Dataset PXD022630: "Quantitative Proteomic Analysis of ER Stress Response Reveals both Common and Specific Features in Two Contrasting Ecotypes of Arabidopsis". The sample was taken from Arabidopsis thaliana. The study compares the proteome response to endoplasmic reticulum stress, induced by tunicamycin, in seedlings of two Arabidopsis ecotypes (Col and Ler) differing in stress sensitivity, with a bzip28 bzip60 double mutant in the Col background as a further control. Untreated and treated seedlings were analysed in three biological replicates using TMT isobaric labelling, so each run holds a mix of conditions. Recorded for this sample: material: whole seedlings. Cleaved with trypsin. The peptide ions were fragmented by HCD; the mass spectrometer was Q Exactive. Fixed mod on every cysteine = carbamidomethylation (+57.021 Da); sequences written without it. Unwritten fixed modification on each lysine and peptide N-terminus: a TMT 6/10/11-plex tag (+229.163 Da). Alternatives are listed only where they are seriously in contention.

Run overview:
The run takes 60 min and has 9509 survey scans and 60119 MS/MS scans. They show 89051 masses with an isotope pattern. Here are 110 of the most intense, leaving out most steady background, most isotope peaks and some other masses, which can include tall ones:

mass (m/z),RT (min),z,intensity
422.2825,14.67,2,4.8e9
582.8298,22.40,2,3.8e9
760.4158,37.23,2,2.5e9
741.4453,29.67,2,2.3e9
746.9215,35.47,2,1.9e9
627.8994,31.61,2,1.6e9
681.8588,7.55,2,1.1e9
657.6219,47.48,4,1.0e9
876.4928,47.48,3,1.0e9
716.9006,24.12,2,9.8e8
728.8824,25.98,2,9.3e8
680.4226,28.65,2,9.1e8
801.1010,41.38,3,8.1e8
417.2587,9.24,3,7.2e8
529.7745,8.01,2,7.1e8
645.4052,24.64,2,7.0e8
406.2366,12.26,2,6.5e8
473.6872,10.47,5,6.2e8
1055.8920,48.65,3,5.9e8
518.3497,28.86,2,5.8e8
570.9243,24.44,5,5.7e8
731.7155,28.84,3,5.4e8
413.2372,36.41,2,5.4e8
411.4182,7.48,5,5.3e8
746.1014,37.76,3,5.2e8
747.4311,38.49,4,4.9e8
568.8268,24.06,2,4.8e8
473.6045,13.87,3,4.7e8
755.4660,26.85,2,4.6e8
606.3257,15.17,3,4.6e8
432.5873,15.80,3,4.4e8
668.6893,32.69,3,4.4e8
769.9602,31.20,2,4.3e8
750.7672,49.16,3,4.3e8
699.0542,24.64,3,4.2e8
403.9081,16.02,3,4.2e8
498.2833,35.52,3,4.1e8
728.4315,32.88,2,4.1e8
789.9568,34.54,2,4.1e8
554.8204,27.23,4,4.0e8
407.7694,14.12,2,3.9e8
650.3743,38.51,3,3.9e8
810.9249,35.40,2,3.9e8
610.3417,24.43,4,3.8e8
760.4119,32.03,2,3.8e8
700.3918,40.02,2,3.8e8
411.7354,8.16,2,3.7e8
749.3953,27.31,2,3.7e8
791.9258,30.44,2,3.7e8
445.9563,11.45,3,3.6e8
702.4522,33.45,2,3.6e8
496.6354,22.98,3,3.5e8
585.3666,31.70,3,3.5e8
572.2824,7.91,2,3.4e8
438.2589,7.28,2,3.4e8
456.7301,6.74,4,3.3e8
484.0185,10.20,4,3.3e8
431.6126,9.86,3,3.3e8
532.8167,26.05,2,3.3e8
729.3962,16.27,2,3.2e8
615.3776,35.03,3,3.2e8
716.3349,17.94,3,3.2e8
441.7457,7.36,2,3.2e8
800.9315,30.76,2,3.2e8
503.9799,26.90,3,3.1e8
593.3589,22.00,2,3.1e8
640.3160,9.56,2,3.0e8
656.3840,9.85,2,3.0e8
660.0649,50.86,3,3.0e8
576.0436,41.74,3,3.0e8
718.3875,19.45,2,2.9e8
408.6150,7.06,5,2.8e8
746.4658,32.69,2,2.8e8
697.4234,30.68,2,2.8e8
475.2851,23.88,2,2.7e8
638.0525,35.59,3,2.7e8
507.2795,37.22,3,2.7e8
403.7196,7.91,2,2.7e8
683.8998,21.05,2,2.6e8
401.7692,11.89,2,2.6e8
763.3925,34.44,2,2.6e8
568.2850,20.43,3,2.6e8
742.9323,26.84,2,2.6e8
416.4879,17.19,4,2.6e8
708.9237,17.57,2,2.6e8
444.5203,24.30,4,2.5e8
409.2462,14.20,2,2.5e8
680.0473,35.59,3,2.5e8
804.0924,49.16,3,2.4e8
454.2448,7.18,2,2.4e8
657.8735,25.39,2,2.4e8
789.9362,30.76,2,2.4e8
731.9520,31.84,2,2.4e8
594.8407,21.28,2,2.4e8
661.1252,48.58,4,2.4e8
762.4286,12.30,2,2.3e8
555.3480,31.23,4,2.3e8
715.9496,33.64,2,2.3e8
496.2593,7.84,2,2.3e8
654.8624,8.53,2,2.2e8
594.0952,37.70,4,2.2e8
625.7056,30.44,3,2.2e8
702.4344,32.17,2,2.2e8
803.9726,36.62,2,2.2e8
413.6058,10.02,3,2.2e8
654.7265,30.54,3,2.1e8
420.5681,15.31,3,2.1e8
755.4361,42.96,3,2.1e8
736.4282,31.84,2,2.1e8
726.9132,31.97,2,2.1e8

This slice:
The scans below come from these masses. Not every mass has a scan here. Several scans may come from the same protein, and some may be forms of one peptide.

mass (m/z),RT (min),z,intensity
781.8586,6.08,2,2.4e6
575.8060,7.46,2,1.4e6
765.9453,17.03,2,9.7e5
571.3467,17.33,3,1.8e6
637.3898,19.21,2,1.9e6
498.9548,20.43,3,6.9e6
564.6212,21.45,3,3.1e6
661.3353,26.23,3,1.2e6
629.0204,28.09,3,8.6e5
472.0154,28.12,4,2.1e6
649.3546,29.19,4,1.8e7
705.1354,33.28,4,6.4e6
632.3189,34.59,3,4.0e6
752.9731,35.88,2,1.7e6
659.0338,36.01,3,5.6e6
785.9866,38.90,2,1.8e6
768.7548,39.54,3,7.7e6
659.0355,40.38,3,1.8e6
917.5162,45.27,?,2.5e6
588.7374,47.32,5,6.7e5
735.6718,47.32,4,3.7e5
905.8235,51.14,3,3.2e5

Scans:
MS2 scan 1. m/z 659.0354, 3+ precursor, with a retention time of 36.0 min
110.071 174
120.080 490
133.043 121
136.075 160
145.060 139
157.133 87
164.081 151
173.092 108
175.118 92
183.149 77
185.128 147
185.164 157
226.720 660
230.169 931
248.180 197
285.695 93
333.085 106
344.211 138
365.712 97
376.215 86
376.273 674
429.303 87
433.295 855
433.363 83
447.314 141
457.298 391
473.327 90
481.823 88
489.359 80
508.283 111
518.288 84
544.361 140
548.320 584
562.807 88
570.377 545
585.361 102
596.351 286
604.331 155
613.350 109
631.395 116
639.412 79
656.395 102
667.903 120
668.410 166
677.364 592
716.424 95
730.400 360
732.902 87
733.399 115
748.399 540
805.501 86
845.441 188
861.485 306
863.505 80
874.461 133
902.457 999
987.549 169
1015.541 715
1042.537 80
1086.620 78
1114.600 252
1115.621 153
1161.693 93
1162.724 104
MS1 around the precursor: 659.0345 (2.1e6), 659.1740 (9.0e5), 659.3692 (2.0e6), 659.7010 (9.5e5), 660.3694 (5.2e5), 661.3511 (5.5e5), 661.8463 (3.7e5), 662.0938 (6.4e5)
Peak identities: y1 376.273; y2 433.295; y3 548.320; y4 677.364; y5 748.399; y6 861.485; b1 344.211; b2 457.298; b3 570.377; b4 730.400; b5 845.441; b6 902.457; b7 1015.541; b8 1114.600; a2 429.303; a6 874.461; a7 987.549; a8 1086.620; LA-CO internal 157.133; LA internal 185.128; CN[+0.9840]G internal 333.085; C(cam) immonium 133.043; tag ion 230.169; b8 isotope 1115.621
Match: NLICN[+0.9840]GLVLAEDGK
Certainty: 99%
Other contenders: -

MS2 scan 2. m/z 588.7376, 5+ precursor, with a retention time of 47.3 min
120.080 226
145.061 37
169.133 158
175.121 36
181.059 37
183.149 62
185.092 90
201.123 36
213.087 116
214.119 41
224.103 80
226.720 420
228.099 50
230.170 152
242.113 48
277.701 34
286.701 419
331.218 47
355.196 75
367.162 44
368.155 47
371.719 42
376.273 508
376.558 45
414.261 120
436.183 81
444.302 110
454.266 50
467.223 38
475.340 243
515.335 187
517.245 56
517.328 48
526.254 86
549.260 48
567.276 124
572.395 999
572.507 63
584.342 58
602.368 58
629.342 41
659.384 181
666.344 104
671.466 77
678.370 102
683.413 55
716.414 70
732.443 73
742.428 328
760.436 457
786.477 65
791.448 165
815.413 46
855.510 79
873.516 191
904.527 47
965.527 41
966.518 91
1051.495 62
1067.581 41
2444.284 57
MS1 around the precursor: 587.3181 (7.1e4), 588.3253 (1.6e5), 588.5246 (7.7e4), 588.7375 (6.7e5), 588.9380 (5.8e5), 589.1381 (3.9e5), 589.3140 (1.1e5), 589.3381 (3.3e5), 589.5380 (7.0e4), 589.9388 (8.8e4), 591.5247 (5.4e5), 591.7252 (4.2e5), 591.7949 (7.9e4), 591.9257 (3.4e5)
Peak identities: y1 376.273; y2 475.340; y3 572.395; y3 2+ 286.701; y4 671.466; y5 786.477; b1 331.218; b2 444.302; b3 515.335; b4 602.368; b5 659.384; b6 760.436; b7 873.516; b6-H2O 742.428; b7-H2O 855.510; b9-H2O 1067.581; a6 732.443; SG internal 145.061; PD-CO internal 185.092; SL internal 201.123; PD internal 213.087; PGS-H2O internal 224.103; PGS internal 242.113; PGSL internal 355.196; PDPG internal 367.162; PGSLV internal 454.266; PDPGSL internal 567.276; tag ion 230.170
Match: TIASGTIPDPGSLVGSGTTVLDVPVK
Certainty: 90%
Other contenders: -

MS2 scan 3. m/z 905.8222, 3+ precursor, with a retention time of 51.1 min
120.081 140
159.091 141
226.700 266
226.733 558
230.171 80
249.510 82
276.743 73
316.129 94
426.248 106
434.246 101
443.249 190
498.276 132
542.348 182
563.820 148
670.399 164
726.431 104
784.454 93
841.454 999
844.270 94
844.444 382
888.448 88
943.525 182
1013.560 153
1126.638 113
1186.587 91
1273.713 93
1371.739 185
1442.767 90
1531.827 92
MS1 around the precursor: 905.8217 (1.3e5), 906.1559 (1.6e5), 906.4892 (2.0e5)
Peak identities: y8 844.444; y9 943.525; y12 1371.739; y13 1442.767; b4 542.348; b5 670.399; b6 784.454; b8 1013.560; b9 1126.638; b10 1273.713; F immonium 120.081; W immonium 159.091; tag ion 230.171
Match: GIAAQNTQLFAWEIVPVEVSTGR
Certainty: 90%
Other contenders: -

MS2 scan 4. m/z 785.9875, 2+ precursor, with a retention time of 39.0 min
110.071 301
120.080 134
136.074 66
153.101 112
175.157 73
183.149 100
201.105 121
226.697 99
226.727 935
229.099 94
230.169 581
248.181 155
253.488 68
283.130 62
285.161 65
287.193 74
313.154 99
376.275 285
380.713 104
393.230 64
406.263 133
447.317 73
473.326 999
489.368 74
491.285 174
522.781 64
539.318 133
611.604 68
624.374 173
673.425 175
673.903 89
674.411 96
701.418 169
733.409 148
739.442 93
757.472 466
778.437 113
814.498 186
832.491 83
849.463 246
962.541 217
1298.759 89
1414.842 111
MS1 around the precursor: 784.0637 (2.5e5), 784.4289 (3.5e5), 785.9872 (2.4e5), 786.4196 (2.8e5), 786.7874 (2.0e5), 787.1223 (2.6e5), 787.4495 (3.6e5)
Peak identities: y1 376.275; y2 489.368; y5 757.472; b1 287.193; b3 491.285; b5 701.418; b6 814.498; a2 406.263; a5 673.425; GNL internal 285.161; F immonium 120.080; tag ion 230.169
Match: GFGPLLPGNLK
Certainty: 95%
Other contenders: -

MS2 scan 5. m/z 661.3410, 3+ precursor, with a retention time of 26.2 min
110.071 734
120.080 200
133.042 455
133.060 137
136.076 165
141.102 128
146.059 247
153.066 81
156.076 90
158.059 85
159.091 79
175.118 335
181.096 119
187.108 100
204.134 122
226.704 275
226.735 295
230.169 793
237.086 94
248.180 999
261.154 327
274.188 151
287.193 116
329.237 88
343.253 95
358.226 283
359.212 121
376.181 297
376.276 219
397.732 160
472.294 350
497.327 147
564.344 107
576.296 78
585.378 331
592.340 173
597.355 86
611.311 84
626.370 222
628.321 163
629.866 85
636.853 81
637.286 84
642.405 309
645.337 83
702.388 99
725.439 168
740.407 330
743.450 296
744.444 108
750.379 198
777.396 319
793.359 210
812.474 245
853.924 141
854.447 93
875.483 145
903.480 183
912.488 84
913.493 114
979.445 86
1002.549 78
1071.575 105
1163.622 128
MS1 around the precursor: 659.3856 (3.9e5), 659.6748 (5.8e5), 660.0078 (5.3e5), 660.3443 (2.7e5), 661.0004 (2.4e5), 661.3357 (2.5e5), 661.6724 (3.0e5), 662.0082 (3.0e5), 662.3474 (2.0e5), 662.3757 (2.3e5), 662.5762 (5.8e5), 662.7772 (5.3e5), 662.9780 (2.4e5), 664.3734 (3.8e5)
Peak identities: none made
Match: none found

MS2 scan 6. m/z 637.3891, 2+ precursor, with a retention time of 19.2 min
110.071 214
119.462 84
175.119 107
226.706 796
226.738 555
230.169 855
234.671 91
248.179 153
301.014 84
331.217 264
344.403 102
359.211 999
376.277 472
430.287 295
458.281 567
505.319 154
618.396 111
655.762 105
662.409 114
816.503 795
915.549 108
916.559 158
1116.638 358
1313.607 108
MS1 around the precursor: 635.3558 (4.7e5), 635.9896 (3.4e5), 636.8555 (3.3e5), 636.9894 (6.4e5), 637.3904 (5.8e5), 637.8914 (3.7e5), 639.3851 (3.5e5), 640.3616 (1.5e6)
Peak identities: y1 376.277; y2 505.319; y3 618.396; y5 816.503; b1 359.211; b2 458.281; a1 331.217; a2 430.287; tag ion 230.169
Match: EVPTIEK
Certainty: 90%
Other contenders: -

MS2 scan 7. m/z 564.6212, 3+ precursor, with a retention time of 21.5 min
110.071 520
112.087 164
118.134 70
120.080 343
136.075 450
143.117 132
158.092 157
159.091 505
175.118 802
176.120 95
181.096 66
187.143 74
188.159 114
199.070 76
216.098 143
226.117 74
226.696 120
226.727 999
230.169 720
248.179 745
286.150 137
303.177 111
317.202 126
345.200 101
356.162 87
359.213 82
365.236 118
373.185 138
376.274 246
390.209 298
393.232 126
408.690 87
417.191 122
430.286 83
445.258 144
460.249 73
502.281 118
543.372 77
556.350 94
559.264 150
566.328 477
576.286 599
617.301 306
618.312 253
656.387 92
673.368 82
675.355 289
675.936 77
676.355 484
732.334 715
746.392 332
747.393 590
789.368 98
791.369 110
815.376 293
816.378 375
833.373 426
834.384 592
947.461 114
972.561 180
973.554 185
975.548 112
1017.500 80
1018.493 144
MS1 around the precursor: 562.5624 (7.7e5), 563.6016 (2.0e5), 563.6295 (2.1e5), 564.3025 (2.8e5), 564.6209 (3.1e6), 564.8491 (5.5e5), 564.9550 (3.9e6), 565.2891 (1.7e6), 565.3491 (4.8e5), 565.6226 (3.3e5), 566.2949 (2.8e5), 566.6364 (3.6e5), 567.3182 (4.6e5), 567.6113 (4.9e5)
Peak identities: y1 175.118; y2 303.177; y3 390.209; y4 576.286; y5 675.355; y6 746.392; b1 317.202; b2 445.258; b3 502.281; b4 617.301; b5 732.334; b6 833.373; b8 1017.500; y1-NH3 158.092; y2-NH3 286.150; y3-NH3 373.185; y4-NH3 559.264; b6-H2O 815.376; R-NH3 immonium 112.087; W immonium 159.091; tag ion 230.169; y1 isotope 176.120; b4 isotope 618.312
Match: SQGDDTLAVWSQR
Certainty: 99%
Other contenders: -

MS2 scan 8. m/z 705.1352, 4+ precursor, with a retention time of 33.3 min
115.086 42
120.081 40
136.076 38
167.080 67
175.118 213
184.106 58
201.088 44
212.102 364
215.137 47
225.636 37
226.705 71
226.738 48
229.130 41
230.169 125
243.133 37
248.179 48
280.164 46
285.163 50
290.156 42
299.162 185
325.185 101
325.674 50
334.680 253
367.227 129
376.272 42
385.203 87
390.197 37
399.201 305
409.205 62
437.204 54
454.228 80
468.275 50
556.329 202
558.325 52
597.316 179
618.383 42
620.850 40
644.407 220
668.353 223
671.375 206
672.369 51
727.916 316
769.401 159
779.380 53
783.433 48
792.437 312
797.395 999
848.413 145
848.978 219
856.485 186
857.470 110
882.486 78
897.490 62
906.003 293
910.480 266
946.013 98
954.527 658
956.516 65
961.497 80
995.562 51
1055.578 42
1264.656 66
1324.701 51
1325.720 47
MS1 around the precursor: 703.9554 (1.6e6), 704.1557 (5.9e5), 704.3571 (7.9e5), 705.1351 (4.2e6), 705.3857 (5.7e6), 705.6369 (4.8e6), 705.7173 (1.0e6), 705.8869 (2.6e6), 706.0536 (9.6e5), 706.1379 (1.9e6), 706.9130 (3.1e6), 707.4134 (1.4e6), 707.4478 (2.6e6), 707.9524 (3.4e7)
Peak identities: y1 175.118; y6 644.407; y8 856.485; y10 2+ 556.329; y11 2+ 620.850; y12 2+ 671.375; y13 2+ 727.916; y14 2+ 792.437; y15 2+ 848.978; y16 2+ 906.003; y17 2+ 954.527; b1 367.227; b2 468.275; b3 597.316; b3 2+ 299.162; b4 668.353; b4 2+ 334.680; b5 797.395; b5 2+ 399.201; b6 910.480; y2-NH3 229.130; y9-NH3 995.562; y14-H2O 2+ 783.433; y16-NH3 2+ 897.490; y17-NH3 2+ 946.013; b2-H2O 2+ 225.636; b3-H2O 2+ 290.156; b4-H2O 2+ 325.674; b5-H2O 779.380; b5-H2O 2+ 390.197; a5 769.401; a6 882.486; PN-CO internal 184.106; EA internal 201.088; PN internal 212.102; IT internal 215.137; EI internal 243.133; IPN internal 325.185; EIPN internal 454.228; tag ion 230.169
Match: HTEAEIPNLEITEVRPDVSLVAR
Certainty: 99%
Other contenders: -

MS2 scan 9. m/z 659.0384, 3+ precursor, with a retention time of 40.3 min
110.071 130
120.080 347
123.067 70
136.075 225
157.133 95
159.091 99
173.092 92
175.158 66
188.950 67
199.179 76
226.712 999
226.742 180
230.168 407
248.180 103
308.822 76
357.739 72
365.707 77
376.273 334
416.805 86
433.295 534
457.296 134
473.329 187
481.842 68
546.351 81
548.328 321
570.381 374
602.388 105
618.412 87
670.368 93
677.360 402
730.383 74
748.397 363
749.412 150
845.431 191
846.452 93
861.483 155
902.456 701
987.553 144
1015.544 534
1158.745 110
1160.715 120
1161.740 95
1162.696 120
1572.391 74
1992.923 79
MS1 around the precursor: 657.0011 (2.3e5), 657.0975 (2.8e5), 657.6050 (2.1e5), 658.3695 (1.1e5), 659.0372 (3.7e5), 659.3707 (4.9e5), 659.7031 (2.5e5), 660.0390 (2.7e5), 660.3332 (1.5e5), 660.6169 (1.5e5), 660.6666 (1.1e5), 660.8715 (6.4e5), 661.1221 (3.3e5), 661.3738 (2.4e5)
The same precursor as scan 1, but 4 min later. Shared peaks include that scan's b6, b7, y1, y2, y3, y4, y5 and y6.
Peak identities: y1 376.273; y2 433.295; y3 548.328; y4 677.360; y5 748.397; y6 861.483; b2 457.296; b3 570.381; b5 845.431; b6 902.456; b7 1015.544; y5-H2O 2+ 365.707; a7 987.553; tag ion 230.168; y5 isotope 749.412
Match: NLICN[+0.9840]GLVLAEDGK
Certainty: 90%
Other contenders: -

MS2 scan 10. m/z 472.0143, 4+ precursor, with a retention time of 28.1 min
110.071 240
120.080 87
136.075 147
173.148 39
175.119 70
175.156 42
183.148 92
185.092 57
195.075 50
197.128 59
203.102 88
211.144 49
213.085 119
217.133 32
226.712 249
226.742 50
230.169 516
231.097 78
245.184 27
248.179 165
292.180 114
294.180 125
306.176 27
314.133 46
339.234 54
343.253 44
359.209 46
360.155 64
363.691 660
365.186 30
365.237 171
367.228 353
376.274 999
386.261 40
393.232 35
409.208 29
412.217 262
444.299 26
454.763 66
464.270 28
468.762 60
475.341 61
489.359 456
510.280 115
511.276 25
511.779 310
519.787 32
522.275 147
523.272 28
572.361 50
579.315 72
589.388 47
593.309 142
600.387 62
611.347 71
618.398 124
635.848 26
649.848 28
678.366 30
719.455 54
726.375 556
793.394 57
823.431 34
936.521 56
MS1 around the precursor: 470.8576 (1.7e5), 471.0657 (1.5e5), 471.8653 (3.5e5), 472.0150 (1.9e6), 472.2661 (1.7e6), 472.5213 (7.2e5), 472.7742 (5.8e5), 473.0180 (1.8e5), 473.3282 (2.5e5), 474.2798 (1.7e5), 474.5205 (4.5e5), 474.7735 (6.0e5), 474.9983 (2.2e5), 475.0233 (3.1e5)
Peak identities: y1 376.274; y2 489.359; y2 2+ 245.184; y3 618.398; y4 719.455; b1 367.228; b3 611.347; b3 2+ 306.176; b4 726.375; b4 2+ 363.691; b5 823.431; b5 2+ 412.217; b6 936.521; b6 2+ 468.762; y3-H2O 600.387; b7-H2O 2+ 510.280; a1 339.234; PL-CO internal 183.148; DP-CO internal 185.092; TE-CO internal 203.102; PL internal 211.144; DP internal 213.085; TE internal 231.097; PFD internal 360.155; H immonium 110.071; F immonium 120.080; tag ion 230.169
Match: HPFDPLTETELK
Certainty: 99%
Other contenders: -

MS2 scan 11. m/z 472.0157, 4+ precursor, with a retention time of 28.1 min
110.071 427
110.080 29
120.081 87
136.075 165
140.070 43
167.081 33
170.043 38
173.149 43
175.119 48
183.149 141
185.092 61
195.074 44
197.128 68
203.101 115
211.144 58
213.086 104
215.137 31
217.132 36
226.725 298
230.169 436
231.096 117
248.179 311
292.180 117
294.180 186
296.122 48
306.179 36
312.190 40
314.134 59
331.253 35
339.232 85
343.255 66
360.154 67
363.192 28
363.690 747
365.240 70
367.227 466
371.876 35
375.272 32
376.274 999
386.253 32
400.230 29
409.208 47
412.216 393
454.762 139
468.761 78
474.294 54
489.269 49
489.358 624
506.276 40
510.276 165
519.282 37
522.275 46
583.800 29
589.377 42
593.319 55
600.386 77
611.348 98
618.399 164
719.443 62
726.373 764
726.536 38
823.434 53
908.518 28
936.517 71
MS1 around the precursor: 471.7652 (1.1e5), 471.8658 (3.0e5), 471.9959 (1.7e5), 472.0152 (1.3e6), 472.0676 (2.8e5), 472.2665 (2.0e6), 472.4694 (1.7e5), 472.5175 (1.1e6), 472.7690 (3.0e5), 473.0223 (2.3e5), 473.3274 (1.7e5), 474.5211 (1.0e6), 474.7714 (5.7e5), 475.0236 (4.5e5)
Same precursor as scan 10 and at about the same time. Shared peaks include scan 10's b4 2+, b5 2+, b6, b6 2+, y1, y2, y3 and y4.
Peak identities: y1 376.274; y2 489.358; y3 618.399; y4 719.443; b1 367.227; b3 611.348; b3 2+ 306.179; b4 726.373; b4 2+ 363.690; b5 2+ 412.216; b6 936.517; b6 2+ 468.761; b7 2+ 519.282; b8 2+ 583.800; y3-H2O 600.386; b7-H2O 2+ 510.276; a1 339.232; a6 908.518; PL-CO internal 183.149; DP-CO internal 185.092; LT-H2O internal 197.128; TE-CO internal 203.101; PL internal 211.144; DP internal 213.086; LT internal 215.137; TE internal 231.096; PLT-H2O internal 294.180; PLT internal 312.190; PFD internal 360.154; H immonium 110.071; F immonium 120.081; tag ion 230.169
Match: HPFDPLTETELK
Certainty: 99%
Other contenders: -

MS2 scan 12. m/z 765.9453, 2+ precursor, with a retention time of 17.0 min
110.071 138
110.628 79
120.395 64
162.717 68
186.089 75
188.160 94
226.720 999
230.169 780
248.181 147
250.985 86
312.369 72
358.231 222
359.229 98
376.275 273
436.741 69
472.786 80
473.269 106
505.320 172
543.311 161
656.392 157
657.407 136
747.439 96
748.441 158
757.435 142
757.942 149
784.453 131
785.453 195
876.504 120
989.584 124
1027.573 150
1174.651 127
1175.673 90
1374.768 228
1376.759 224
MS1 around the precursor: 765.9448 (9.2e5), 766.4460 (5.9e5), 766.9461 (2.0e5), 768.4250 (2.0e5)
Peak identities: y1 376.275; y2 505.320; y4 747.439; b1 358.231; b3 543.311; b4 656.392; b5 784.453; parent-NH3 2+ 757.435; tag ion 230.169; b1 isotope 359.229; parent-NH3 2+ isotope 757.942
Match: QNAIQLEEK
Certainty: 99%
Other contenders: -

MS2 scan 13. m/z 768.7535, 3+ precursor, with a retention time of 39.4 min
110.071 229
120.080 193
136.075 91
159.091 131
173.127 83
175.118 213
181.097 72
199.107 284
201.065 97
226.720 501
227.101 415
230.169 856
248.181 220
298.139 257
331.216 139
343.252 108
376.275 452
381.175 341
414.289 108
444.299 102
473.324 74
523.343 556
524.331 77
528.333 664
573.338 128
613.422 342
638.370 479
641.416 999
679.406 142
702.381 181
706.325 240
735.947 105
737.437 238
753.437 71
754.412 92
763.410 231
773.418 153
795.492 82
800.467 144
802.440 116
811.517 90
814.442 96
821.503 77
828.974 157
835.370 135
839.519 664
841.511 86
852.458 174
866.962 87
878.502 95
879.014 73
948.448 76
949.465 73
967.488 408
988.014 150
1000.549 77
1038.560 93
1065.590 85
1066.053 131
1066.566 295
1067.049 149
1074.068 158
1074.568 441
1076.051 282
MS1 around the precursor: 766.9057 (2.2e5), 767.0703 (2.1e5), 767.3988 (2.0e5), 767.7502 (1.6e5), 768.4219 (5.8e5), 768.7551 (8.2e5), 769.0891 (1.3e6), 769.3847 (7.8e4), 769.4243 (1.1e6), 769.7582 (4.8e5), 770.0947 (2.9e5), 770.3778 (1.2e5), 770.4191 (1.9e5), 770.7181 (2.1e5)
Peak identities: y1 376.275; y2 523.343; y3 638.370; y4 737.437; y5 852.458; y6 967.488; y7 1066.566; b1 343.252; b2 414.289; b3 528.333; b4 641.416; b6 839.519; b6-H2O 821.503; a4 613.422; a6 811.517; PEA internal 298.139; F immonium 120.080; tag ion 230.169
Match: LANIPTPEATVDDVDFK at M+1
Certainty: 99%
Other contenders: -

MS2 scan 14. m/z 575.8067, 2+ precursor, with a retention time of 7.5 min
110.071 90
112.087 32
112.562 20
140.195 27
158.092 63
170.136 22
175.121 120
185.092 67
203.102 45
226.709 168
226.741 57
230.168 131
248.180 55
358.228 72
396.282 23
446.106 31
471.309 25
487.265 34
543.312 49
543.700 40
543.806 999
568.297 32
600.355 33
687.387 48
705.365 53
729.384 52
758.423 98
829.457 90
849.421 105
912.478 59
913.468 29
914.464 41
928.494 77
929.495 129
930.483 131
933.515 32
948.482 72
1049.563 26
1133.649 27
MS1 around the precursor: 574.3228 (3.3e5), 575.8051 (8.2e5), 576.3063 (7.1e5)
Peak identities: y1 175.121; b1 358.228; b2 471.309; b3 600.355; b4 687.387; b5 758.423; b6 829.457; y1-NH3 158.092; y5-CH4SO 487.265; y7-CH4SO 729.384; parent-CH4SO 2+ 543.806; R-NH3 immonium 112.087; tag ion 230.168
Match: QLESAAM[+15.9949]R
Certainty: 98%
Other contenders: -

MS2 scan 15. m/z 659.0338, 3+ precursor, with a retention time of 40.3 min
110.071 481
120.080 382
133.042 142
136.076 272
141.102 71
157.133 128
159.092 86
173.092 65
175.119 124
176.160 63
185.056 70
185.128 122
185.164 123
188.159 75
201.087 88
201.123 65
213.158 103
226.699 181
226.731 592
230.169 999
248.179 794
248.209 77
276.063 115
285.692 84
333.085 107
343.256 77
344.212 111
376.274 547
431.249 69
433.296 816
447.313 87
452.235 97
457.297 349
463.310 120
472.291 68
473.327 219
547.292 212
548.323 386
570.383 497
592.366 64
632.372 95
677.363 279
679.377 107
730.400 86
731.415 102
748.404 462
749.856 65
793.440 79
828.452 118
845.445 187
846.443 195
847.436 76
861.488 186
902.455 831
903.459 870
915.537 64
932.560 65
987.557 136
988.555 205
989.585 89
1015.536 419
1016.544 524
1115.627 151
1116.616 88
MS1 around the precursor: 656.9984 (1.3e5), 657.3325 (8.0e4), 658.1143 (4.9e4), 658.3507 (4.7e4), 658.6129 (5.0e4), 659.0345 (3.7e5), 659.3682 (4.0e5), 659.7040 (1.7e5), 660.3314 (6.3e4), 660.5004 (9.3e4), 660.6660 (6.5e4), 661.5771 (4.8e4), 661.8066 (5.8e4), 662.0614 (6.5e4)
Same precursor as scan 1, but 4 min later. The peaks in common include scan 1's b6, b7, y1, y2, y3, y4, y5 and y6.
Peak identities: y1 376.274; y2 433.296; y3 548.323; y4 677.363; y5 748.404; y6 861.488; y6 2+ 431.249; b1 344.212; b2 457.297; b3 570.383; b4 730.400; b5 845.445; b6 902.455; b7 1015.536; a7 987.557; CN[+0.9840]G internal 333.085; C(cam) immonium 133.042; tag ion 230.169; b5 isotope 846.443; b5 2nd isotope 847.436; b6 isotope 903.459; b7 isotope 1016.544
Match: NLICN[+0.9840]GLVLAEDGK
Certainty: 99%
Other contenders: -

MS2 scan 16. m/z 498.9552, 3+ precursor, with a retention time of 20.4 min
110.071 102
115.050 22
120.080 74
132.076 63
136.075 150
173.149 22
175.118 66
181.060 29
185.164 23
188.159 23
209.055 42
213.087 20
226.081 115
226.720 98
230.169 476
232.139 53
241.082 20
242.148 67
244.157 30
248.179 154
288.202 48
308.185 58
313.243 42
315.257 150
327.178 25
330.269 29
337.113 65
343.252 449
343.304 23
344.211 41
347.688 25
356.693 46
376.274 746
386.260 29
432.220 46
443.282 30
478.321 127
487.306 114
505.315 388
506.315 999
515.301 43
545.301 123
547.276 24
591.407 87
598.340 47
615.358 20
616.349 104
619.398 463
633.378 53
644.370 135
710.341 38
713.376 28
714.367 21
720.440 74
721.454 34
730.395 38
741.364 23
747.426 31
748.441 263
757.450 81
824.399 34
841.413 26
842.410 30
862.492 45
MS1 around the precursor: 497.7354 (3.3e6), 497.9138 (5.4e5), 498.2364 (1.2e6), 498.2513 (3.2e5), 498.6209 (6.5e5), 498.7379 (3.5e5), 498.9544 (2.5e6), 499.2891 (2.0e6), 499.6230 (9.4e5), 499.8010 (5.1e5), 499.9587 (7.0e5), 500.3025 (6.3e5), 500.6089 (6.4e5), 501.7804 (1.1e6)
Peak identities: y1 376.274; y2 505.315; y3 633.378; b1 343.252; b2 506.315; b3 619.398; b4 748.441; y2-H2O 487.306; y2-H2O 2+ 244.157; y3-H2O 615.358; y3-NH3 616.349; y3-H2O 2+ 308.185; y4-NH3 730.395; a1 315.257; a2 478.321; a3 591.407; a4 720.440; Y immonium 136.075; tag ion 230.169; a4 isotope 721.454
Match: LYLENQEK
Certainty: 99%
Other contenders: -

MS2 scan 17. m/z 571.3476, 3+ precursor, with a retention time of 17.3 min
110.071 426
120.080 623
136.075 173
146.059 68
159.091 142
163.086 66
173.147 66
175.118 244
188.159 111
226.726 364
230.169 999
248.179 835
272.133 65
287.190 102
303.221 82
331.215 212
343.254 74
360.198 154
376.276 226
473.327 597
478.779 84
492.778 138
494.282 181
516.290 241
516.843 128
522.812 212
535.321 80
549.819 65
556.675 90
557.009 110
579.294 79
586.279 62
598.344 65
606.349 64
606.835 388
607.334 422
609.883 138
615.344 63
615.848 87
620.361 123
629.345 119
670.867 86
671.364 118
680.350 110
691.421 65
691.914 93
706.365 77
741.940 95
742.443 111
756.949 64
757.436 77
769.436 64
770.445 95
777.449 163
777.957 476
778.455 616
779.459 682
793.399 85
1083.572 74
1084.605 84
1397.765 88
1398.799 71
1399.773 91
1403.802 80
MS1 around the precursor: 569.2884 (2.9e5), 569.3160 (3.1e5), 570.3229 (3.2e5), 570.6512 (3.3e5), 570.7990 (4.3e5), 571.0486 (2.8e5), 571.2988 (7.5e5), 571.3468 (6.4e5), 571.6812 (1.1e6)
Peak identities: y1 376.276; y2 473.327; y5 2+ 516.843; y6 2+ 609.883; y7 2+ 691.421; b1 331.215; b2 494.282; b3 680.350; b6 2+ 620.361; a1 303.221; Y immonium 136.075; W immonium 159.091; tag ion 230.169; y7 2+ isotope 691.914
Match: TYWTTKPK
Certainty: 99%
Other contenders: -

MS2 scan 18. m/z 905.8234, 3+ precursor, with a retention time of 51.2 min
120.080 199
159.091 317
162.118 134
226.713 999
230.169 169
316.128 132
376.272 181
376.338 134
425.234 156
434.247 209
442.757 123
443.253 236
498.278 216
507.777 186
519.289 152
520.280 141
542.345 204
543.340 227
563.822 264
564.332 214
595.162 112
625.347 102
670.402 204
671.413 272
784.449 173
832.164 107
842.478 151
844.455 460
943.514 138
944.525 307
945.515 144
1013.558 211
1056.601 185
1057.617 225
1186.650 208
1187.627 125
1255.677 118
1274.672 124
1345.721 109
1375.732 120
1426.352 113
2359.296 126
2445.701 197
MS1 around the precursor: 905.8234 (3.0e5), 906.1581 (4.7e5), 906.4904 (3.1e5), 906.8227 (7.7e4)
The same precursor as scan 3 and at about the same time. Shared peaks include that scan's b4, b5, b6, b8, y8 and y9.
Peak identities: y5 519.289; y8 844.455; y9 943.514; y10 1056.601; b4 542.345; b5 670.402; b6 784.449; b8 1013.558; y10-NH3 2+ 520.280; b10-H2O 1255.677; VPVE internal 425.234; F immonium 120.080; W immonium 159.091; tag ion 230.169; y10 isotope 1057.617
Match: GIAAQNTQLFAWEIVPVEVSTGR
Certainty: 90%
Other contenders: -

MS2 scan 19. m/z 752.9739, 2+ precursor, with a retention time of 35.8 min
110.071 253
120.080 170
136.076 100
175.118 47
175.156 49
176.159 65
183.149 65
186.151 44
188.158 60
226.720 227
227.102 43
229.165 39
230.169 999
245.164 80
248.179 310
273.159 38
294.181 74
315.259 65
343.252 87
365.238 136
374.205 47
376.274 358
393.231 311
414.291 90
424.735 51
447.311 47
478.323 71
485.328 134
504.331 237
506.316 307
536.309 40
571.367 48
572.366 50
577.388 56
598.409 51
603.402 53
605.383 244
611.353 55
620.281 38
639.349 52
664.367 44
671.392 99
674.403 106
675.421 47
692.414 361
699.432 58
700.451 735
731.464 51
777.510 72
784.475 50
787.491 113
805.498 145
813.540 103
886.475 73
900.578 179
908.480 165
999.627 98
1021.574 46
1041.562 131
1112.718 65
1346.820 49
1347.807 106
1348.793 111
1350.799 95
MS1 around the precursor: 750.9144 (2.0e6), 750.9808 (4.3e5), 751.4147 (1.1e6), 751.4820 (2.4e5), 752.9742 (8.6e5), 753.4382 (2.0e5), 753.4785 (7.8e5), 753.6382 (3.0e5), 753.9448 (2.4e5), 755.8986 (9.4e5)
Peak identities: y1 376.274; y2 447.311; y3 504.331; y4 603.402; y5 700.451; y6 813.540; y8 999.627; y9 1112.718; b1 393.231; b2 506.316; b3 605.383; b4 692.414; b5 805.498; b4-H2O 674.403; b5-H2O 787.491; a1 365.238; a2 478.323; a3 577.388; a5 777.510; Y immonium 136.076; tag ion 230.169
Match: YLVSLPVGAK
Certainty: 99%
Other contenders: -

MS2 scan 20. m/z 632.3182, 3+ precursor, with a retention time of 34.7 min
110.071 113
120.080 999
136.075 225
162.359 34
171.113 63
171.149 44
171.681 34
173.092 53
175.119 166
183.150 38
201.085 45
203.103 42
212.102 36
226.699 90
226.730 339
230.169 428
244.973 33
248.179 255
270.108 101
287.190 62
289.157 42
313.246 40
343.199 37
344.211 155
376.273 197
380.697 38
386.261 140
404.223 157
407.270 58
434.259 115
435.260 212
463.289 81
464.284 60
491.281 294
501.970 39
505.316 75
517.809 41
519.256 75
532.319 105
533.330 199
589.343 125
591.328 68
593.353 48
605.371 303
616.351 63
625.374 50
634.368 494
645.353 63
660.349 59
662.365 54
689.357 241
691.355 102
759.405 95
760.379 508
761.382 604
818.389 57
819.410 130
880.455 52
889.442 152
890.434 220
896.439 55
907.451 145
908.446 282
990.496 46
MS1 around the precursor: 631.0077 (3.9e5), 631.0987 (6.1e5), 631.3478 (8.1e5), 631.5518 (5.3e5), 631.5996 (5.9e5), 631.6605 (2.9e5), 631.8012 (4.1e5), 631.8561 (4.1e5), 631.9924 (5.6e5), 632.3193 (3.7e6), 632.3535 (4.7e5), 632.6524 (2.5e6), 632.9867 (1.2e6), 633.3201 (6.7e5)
Peak identities: y1 175.119; y3 404.223; y4 519.256; y6 689.357; y7 818.389; y8 889.442; b1 344.211; b2 491.281; b4 645.353; b5 760.379; b6 907.451; b6-NH3 890.434; a2 463.289; PGD internal 270.108; F immonium 120.080; tag ion 230.169
Match: NFPGDFVAEGLDQTR
Certainty: 99%
Other contenders: -

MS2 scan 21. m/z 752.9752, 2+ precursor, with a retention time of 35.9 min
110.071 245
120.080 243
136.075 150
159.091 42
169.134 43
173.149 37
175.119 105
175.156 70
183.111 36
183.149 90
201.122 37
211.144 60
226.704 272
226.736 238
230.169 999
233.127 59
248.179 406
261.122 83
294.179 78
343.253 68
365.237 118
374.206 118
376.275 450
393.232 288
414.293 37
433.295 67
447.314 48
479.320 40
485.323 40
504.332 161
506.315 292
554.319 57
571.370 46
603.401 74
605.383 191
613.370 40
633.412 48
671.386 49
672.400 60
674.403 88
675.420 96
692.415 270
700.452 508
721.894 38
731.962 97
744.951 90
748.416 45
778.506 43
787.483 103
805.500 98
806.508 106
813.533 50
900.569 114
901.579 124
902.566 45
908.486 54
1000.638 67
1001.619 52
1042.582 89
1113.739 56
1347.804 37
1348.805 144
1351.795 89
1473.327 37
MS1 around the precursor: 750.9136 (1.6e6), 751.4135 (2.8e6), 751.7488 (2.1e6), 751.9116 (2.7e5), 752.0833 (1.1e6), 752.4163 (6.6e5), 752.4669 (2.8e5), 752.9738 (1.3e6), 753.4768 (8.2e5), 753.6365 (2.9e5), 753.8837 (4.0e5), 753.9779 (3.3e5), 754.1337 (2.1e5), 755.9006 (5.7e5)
Same precursor as scan 19 and at about the same time. Shared peaks include scan 19's b4, b5, y1, y2, y3, y4, y5 and y6.
Peak identities: y1 376.275; y2 447.314; y3 504.332; y4 603.401; y5 700.452; y6 813.533; y7 900.569; b1 393.232; b2 506.315; b3 605.383; b4 692.415; b5 805.500; b7 1001.619; b4-H2O 674.403; b5-H2O 787.483; a1 365.237; Y immonium 136.075; tag ion 230.169; y7 isotope 901.579
Match: YLVSLPVGAK
Certainty: 99%
Other contenders: -

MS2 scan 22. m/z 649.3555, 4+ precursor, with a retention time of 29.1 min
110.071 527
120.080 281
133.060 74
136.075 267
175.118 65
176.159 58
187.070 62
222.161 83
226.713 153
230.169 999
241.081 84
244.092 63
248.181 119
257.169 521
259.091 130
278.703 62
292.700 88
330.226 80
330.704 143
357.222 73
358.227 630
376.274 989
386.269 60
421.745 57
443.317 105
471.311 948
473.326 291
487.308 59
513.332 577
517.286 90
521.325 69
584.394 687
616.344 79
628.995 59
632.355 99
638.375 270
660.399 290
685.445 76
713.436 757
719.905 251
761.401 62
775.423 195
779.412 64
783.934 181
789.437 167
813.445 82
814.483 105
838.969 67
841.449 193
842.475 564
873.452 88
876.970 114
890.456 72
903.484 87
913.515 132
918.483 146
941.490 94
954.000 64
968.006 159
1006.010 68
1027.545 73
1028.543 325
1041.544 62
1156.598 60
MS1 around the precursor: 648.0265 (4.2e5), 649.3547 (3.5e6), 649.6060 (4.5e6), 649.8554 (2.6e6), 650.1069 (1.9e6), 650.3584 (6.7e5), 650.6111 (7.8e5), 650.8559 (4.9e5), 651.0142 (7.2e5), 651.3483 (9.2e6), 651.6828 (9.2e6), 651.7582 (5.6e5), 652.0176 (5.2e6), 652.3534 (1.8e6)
Peak identities: y1 376.274; y2 513.332; y2 2+ 257.169; y3 660.399; y3 2+ 330.704; y4 789.437; y5 918.483; y6 2+ 638.375; y7 2+ 719.905; y8 2+ 783.934; y9 2+ 841.449; y10 2+ 876.970; y11 2+ 941.490; y12 2+ 1006.010; b1 358.227; b2 471.311; b3 584.394; b4 713.436; b5 842.475; b6 913.515; b7 1028.543; b8 1156.598; b10 2+ 838.969; b11 2+ 903.484; b12 2+ 968.006; b13 2+ 1041.544; y8-NH3 2+ 775.423; a2 443.317; a4 685.445; a5 814.483; AD internal 187.070; EE-H2O internal 241.081; DQ internal 244.092; EE internal 259.091; KE internal 487.308; YK internal 521.325; KEE internal 616.344; YKEE internal 779.412; H immonium 110.071; F immonium 120.080; Y immonium 136.075; tag ion 230.169
Match: QIIEEADQYKEEFHK
Certainty: 99%
Other contenders: -

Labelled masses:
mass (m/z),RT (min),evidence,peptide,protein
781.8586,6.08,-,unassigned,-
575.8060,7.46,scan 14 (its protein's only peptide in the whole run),QLESAAM[+15.9949]R,GAUT1 (rests on one peptide)
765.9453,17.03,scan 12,QNAIQLEEK,CLC2
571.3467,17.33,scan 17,TYWTTKPK,CuAOalpha3
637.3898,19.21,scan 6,EVPTIEK,CLC2
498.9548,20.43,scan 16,LYLENQEK,CLC2
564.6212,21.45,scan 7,SQGDDTLAVWSQR,CuAOalpha3 (or a close relative)
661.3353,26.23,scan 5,unassigned,-
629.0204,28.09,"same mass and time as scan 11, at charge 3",HPFDPLTETELK,CuAOalpha3 (or a close relative)
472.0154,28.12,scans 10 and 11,HPFDPLTETELK,CuAOalpha3 (or a close relative)
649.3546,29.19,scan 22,QIIEEADQYKEEFHK,CLC2
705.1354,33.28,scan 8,HTEAEIPNLEITEVRPDVSLVAR,CuAOalpha3
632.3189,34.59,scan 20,NFPGDFVAEGLDQTR,At4g10320
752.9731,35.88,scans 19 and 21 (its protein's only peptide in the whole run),YLVSLPVGAK,PUB1 (rests on one peptide)
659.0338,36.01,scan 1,NLICN[+0.9840]GLVLAEDGK,At4g10320
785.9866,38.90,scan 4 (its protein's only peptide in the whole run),GFGPLLPGNLK,DELTA-OAT (rests on one peptide)
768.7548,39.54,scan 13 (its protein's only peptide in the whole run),LANIPTPEATVDDVDFK at M+1,At2g46140 (rests on one peptide)
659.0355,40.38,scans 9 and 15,NLICN[+0.9840]GLVLAEDGK,At4g10320
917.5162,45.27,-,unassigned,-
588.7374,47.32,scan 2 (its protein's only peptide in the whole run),TIASGTIPDPGSLVGSGTTVLDVPVK,At2g46140 (rests on one peptide)
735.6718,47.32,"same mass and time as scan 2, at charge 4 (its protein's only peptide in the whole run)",TIASGTIPDPGSLVGSGTTVLDVPVK,At2g46140 (rests on one peptide)
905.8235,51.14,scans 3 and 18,GIAAQNTQLFAWEIVPVEVSTGR,ACCT1

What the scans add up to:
- Scans 1, 9, 15 and 20: 2 peptides of Isoleucine--tRNA ligase, cytoplasmic (At4g10320, F4JLM5). These scans cover residues 583-597 and 618-631 of its 1190 residues.
- Scans 2 and 13: 2 peptides of Desiccation-related protein At2g46140 (At2g46140, O82355). These scans cover residues 31-47 and 85-110 of its 166 residues.
- Scans 6, 12, 16 and 22: 4 peptides of Clathrin light chain 2 (CLC2, O04209). These scans cover residues 97-105, 115-129, 148-155 and 175-181 of its 258 residues.
- Scans 7, 8, 10, 11 and 17: 4 peptides of Amine oxidase [copper-containing] alpha 3, peroxisomal (CuAOalpha3, F4IAX1). These scans cover residues 28-39, 383-405, 509-516 and 601-613 of its 681 residues. 2 of the peptides could also come from a close relative.